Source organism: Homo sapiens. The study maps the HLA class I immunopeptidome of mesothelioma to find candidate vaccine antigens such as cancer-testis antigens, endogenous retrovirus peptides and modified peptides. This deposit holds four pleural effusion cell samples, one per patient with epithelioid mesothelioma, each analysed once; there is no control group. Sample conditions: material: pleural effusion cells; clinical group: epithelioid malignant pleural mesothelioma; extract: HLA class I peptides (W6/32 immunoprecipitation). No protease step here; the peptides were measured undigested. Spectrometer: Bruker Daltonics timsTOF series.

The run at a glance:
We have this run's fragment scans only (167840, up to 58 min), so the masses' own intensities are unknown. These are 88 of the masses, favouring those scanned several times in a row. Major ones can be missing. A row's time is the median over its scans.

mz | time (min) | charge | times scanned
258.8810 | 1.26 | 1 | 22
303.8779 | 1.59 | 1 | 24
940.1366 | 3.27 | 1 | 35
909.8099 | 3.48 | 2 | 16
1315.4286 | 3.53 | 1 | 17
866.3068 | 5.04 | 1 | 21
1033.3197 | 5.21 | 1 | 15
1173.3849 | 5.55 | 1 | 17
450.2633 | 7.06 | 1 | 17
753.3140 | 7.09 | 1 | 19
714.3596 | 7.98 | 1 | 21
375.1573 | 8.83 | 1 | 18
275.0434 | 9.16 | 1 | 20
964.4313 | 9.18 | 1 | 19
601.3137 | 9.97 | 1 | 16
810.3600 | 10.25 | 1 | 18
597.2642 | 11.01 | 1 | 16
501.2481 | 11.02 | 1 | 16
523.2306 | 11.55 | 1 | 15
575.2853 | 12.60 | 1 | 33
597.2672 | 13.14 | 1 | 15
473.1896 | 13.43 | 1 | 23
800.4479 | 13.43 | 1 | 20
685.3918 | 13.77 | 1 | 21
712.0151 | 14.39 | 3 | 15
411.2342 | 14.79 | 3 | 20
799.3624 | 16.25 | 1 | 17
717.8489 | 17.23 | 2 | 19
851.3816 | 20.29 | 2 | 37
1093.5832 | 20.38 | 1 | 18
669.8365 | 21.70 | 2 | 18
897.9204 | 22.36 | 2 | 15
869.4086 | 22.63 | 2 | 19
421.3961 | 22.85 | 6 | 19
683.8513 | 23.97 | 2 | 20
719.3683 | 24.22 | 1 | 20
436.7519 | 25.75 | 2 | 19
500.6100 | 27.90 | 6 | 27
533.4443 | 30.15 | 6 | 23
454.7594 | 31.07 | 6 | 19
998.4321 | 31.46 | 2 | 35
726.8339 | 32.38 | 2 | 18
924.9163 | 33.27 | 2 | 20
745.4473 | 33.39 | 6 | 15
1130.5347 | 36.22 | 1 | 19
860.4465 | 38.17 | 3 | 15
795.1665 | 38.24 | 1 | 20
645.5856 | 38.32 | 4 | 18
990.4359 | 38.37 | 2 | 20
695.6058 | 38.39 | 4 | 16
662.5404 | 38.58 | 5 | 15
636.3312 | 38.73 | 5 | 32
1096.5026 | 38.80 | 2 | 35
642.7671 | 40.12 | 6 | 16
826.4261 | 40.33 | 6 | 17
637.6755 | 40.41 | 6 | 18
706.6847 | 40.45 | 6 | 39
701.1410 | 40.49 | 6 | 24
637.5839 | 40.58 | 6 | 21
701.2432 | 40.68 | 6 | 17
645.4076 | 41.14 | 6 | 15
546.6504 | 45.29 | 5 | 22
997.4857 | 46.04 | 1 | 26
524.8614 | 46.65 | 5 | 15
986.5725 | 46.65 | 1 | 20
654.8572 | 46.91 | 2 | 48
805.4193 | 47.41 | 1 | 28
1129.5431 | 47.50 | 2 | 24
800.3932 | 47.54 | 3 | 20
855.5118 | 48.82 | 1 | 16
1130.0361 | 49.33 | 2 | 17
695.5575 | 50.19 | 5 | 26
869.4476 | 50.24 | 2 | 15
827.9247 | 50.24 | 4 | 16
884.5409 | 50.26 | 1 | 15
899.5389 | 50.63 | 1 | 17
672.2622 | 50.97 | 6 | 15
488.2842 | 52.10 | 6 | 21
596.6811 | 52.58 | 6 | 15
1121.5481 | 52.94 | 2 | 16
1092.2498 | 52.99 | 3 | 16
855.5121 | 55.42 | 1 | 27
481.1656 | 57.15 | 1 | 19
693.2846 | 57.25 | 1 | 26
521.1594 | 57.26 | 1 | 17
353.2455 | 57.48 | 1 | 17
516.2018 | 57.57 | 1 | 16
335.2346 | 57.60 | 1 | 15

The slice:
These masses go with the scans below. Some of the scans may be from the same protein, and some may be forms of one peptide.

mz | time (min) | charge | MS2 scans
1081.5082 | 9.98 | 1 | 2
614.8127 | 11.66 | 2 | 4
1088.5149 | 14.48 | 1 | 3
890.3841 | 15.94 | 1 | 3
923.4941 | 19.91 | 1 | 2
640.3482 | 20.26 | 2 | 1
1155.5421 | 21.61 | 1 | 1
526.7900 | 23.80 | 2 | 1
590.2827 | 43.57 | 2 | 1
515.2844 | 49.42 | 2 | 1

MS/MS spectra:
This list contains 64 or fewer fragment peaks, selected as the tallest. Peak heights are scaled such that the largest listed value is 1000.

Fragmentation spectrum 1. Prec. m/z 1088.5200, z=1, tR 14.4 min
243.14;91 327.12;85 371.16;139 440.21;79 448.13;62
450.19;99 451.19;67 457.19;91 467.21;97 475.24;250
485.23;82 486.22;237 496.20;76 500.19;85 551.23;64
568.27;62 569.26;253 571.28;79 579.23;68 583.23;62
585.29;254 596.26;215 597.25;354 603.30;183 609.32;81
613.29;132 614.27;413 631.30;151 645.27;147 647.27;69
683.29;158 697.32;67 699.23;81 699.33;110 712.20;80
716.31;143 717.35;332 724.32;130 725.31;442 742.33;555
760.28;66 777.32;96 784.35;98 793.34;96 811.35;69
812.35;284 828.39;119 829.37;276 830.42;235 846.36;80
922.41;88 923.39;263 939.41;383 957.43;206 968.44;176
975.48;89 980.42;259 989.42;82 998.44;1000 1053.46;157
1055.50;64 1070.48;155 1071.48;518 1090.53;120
Fragment matches: y4 = 475.24, y5 +Q = 603.30, y6 +N = 717.35, y7 +I = 830.42, b4 = 486.22, b5 +Q = 614.27, b6 +Q = 742.33, b7 +S = 829.37, b8 +Q = 957.43, y5-18 = 585.29, y6-18 = 699.33, b5-18 = 596.26, b5-17 = 597.25, b6-18 = 724.32, b6-17 = 725.31, b7-18 = 811.35, b7-17 = 812.35, b8-18 = 939.41, p-18 = 1070.48, p-17 = 1071.48, int NQQ = 371.16, int EINQ = 485.23
Sequence: EEINQQSQL (firm, 99%)

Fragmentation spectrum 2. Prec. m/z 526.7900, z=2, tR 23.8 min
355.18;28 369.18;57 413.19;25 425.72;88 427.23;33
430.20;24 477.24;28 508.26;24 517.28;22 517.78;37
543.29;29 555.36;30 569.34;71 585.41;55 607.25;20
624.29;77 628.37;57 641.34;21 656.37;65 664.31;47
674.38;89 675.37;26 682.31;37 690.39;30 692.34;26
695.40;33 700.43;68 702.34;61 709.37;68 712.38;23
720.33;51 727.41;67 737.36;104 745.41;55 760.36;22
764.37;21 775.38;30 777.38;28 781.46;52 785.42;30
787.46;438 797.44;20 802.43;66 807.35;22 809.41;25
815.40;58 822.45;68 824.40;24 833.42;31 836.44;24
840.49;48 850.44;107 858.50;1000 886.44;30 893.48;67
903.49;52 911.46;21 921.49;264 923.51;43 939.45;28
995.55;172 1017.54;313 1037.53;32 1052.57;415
Fragment matches: y5 = 585.41, y6 +D = 700.43, y7 +S = 787.46, y8 +A = 858.50, y9 +H = 995.55, b6 = 624.29, b7 +I = 737.36, b7(2+) = 369.18, b8 +I = 850.44, b8(2+) = 425.72, b9 +A = 921.49, y8-18 = 840.49, b6-17 = 607.25, b7-17 = 720.33, b8-17 = 833.42, b9-18 = 903.49, a7 = 709.37, a8 = 822.45, a9 = 893.48, p-18(2+) = 517.78, p = 1052.57, int ASDR = 430.20
Sequence: GHASDRIIAL (firm, 99%)

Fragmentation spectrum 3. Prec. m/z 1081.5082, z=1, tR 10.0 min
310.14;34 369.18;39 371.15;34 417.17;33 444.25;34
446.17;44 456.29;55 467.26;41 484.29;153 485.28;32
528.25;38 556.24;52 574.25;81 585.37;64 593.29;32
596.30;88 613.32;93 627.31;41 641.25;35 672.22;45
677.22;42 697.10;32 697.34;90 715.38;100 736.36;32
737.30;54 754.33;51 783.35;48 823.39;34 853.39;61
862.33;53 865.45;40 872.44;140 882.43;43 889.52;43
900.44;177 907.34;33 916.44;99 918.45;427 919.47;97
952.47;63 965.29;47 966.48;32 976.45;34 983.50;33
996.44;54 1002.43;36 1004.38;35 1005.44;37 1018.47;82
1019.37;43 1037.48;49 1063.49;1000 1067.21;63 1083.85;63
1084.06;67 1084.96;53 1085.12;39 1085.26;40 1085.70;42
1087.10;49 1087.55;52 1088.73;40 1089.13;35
Fragment matches: y6 = 754.33, y7 +V = 853.39, y8 +V = 952.47, b4 = 484.29, b5 +E = 613.32, b8 +TGE = 900.44, y6-17 = 737.30, b4-17 = 467.26, b5-17 = 596.30, b6-17 = 697.34, b8-18 = 882.43, a4 = 456.29, a8 = 872.44, p-18 = 1063.49, b4 13C = 485.28
Sequence: EVVRETGEY (firm, 99%)

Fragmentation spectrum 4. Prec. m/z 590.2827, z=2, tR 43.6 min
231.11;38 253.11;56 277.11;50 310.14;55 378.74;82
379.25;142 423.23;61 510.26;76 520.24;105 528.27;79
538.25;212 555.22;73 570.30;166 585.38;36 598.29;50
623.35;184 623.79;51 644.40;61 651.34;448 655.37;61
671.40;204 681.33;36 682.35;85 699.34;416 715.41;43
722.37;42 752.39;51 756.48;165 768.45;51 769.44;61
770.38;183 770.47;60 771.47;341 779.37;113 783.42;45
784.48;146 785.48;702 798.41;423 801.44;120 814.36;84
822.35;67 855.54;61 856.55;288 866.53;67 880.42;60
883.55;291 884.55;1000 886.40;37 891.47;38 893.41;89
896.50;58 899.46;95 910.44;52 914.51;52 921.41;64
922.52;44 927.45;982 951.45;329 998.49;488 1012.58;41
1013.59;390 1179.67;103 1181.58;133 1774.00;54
Fragment matches: y2 +AY = 253.11, y6 = 779.37, y7 +T = 880.42, y8 +A = 951.45, b5 = 538.25, b6 +L = 651.34, b7 +F = 798.41, b8 +E = 927.45, b9 +A = 998.49, b5-18 = 520.24, a5 = 510.26, a6 = 623.35, a8 = 899.46, int IATH = 423.23
Sequence: DIATHLFEAY (firm, 99%)

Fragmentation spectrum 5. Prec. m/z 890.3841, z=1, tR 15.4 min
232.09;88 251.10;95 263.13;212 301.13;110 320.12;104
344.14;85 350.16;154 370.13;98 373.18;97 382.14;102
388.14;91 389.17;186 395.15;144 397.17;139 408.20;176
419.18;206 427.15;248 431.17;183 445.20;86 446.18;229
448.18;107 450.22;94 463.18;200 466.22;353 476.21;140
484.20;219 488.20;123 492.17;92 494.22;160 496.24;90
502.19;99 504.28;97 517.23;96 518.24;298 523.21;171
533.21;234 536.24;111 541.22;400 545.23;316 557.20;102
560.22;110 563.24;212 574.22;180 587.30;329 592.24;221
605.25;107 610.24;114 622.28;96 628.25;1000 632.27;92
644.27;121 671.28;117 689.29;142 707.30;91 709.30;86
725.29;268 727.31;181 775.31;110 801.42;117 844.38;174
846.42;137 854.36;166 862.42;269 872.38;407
Fragment matches: y4 = 397.17, y5 +S = 484.20, y6 +G = 541.22, y7 +S = 628.25, y8 +V = 727.31, b2 +YV = 263.13, b3 +S = 350.16, b5 +GS = 494.22, b8 +SSG = 725.29, y6-18 = 523.21, y7-18 = 610.24, y8-18 = 709.30, b4-18 = 389.17, b5-18 = 476.21, b6-18 = 563.24, b8-18 = 707.30, a5 = 466.22, p-18 = 872.38, int SGS = 232.09
Sequence: YVSGSSSGF (firm, 99%)

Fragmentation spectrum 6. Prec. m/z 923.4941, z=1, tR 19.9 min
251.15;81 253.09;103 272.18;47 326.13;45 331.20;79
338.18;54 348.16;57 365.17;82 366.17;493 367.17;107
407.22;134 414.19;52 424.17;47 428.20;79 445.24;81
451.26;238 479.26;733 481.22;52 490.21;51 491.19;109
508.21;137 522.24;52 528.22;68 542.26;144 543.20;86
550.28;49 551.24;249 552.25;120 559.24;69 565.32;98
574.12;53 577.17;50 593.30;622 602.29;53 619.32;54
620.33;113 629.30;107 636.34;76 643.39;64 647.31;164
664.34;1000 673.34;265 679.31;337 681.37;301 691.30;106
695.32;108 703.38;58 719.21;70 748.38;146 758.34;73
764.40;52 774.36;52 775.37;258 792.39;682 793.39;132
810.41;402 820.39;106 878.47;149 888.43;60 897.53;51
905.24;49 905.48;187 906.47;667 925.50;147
Fragment matches: y3 +AQL = 331.20, y4 +N = 445.24, y6 +DI = 673.34, y7 +H = 810.41, b2 +LH = 251.15, b3 +D = 366.17, b4 +I = 479.26, b5 +N = 593.30, b6 +A = 664.34, b7 +Q = 792.39, y7-17 = 793.39, b6-17 = 647.31, b7-17 = 775.37, a3 = 338.18, a4 = 451.26, a6 = 636.34, a7 = 764.40, p-18 = 905.48, p-17 = 906.47, int HD = 253.09, int DINA = 414.19, b3 13C = 367.17
Sequence: LHDINAQL (firm, 99%)

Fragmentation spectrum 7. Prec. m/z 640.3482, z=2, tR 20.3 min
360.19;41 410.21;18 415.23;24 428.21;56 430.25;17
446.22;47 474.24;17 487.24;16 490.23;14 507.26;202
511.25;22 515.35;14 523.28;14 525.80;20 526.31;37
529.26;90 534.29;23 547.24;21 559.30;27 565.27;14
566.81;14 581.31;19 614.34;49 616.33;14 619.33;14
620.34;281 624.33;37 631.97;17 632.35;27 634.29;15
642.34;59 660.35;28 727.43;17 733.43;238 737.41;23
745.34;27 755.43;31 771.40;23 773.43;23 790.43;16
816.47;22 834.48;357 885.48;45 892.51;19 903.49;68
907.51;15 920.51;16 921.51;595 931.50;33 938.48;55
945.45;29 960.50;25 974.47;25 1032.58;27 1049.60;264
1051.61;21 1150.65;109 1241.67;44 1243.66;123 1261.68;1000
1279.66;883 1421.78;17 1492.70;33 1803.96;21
Fragment matches: y3 +GQR = 360.19, y4 +F = 507.26, y5 +L = 620.34, y6 +L = 733.43, y7 +T = 834.48, y8 +S = 921.51, y9 +K = 1049.60, y10 +T = 1150.65, b4 = 446.22, b6 +TL = 660.35, b7 +L = 773.43, b8 +F = 920.51, y4-17 = 490.23, y7-18 = 816.47, y9-17 = 1032.58, y10-18(2+) = 566.81, b4-18 = 428.21, b5-18 = 529.26, b6-18 = 642.34, b7-18 = 755.43, b9-17 = 960.50, a8 = 892.51
Sequence: ETKSTLLFGQR (firm, 99%)

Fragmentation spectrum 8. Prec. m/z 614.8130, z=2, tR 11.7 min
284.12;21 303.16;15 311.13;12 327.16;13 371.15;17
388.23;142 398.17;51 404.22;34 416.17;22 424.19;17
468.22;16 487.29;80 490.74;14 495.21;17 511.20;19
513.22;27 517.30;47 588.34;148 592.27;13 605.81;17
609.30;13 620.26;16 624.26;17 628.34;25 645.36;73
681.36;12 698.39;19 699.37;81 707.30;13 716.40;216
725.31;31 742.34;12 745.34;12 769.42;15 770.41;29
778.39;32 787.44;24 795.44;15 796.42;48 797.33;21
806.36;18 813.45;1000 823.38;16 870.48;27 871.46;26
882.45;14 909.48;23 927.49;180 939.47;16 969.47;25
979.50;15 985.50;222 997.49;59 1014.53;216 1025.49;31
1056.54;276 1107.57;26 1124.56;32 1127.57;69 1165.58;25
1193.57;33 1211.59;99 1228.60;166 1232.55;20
Fragment matches: y4 = 388.23, y5 +V = 487.29, y6 +T = 588.34, y7 +Q = 716.40, y8 +P = 813.45, y9 +N = 927.49, y10 +S = 1014.53, b4 = 416.17, b5 +P = 513.22, b7 +QT = 742.34, b10 +VGV = 997.49, y7-18 = 698.39, y7-17 = 699.37, y8-18 = 795.44, y8-17 = 796.42, y9-18 = 909.48, b4-18 = 398.17, b5-18 = 495.21, b6-17 = 624.26, b7-17 = 725.31, b8-18 = 823.38, p-18(2+) = 605.81, int PQT = 327.16
Sequence: DVSNPQTVGVGR (firm, 99%)

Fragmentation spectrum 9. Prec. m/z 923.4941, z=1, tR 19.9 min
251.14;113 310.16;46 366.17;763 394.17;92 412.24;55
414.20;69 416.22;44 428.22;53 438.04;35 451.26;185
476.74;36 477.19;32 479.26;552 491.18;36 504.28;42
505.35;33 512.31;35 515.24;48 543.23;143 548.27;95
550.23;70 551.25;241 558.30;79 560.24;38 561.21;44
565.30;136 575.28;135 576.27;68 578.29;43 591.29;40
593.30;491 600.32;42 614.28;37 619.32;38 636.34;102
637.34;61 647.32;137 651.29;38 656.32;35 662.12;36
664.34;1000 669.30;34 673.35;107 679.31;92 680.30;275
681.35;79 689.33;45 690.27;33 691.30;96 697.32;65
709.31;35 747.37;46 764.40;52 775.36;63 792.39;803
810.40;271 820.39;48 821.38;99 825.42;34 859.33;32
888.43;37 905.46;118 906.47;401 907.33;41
The same precursor as scan 6 and at about the same time. Recurring here: that scan's b3, b4, b5, b6, b7, y6 and y7.
Fragment matches: y6 = 673.35, y7 +H = 810.40, b3 +LHD = 366.17, b4 +I = 479.26, b5 +N = 593.30, b6 +A = 664.34, b7 +Q = 792.39, y6-17 = 656.32, b5-18 = 575.28, b5-17 = 576.27, b6-17 = 647.32, b7-17 = 775.36, a4 = 451.26, a5 = 565.30, a6 = 636.34, a7 = 764.40, p-17 = 906.47, int DINA = 414.20
Sequence: LHDINAQL (firm, 99%)

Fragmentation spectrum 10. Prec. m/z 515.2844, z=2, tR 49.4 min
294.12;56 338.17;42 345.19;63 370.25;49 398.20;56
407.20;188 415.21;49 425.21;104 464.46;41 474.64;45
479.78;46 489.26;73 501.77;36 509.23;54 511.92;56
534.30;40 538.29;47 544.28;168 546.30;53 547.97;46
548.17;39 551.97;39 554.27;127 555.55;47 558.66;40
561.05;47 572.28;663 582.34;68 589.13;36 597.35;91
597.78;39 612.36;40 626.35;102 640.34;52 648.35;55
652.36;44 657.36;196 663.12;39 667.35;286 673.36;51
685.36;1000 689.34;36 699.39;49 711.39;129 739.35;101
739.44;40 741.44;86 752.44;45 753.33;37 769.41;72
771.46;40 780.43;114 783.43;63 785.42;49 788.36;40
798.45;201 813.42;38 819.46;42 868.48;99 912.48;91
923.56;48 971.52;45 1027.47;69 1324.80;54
Fragment matches: b4 = 425.21, b5 +F = 572.28, b6 +L = 685.36, b7 +I = 798.45, b8 +N = 912.48, b3-18 = 294.12, b4-18 = 407.20, b5-18 = 554.27, b6-18 = 667.35, b7-18 = 780.43, a5 = 544.28, a6 = 657.36
Sequence: SHSIFLINV (firm, 98%)

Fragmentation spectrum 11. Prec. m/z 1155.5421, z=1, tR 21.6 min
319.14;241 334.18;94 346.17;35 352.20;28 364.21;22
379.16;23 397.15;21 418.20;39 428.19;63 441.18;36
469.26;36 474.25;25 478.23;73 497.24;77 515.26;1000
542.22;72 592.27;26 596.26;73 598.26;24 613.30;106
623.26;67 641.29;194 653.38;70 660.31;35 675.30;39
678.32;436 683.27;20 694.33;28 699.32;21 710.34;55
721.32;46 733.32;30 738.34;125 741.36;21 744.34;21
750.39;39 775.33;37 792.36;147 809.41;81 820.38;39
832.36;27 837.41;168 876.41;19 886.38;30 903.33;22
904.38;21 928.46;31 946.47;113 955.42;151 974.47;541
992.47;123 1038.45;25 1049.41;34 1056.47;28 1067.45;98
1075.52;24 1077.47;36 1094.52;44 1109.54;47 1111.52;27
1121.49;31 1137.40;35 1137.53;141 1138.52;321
Fragment matches: y2 +HY = 319.14, y4 +PV = 515.26, y5 +Y = 678.32, y6 +N = 792.36, y7 +Y = 955.42, y8 +T = 1056.47, b4 = 478.23, b5 +Y = 641.29, b6 +P = 738.34, b7 +V = 837.41, b8 +H = 974.47, y4-18 = 497.24, y6-17 = 775.33, y8-18 = 1038.45, b7-17 = 820.38, a5 = 613.30, a6 = 710.34, a7 = 809.41, a8 = 946.47, p-18 = 1137.53, p-17 = 1138.52, int PVH = 334.18, int TYN = 379.16, int YNY = 441.18, int TYNY = 542.22
Sequence: VTYNYPVHY (firm, 99%)

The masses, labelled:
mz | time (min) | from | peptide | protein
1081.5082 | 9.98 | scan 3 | EVVRETGEY | RNF40
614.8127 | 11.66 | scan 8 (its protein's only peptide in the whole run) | DVSNPQTVGVGR | SNX3 (rests on one peptide)
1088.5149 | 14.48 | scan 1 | EEINQQSQL | KIF5B
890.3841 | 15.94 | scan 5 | YVSGSSSGF | RNF40
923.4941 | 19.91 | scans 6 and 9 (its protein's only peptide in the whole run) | LHDINAQL | AP1B1 (rests on one peptide)
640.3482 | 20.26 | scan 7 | ETKSTLLFGQR | KIF5B
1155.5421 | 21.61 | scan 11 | VTYNYPVHY | TMEM30A
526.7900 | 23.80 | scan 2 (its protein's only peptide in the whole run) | GHASDRIIAL | TKT (rests on one peptide)
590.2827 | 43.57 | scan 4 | DIATHLFEAY | RELCH
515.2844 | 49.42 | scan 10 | SHSIFLINV | KIF5B

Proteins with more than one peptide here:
- Scans 1, 7 and 10: 3 peptides of Kinesin-1 heavy chain (KIF5B, P33176). These scans cover residues 204-212, 311-321 and 437-445 of its 963 residues.
- Scans 3 and 5: 2 peptides of E3 ubiquitin-protein ligase BRE1B (RNF40, O75150). These scans cover residues 312-320 and 380-388 of its 1001 residues.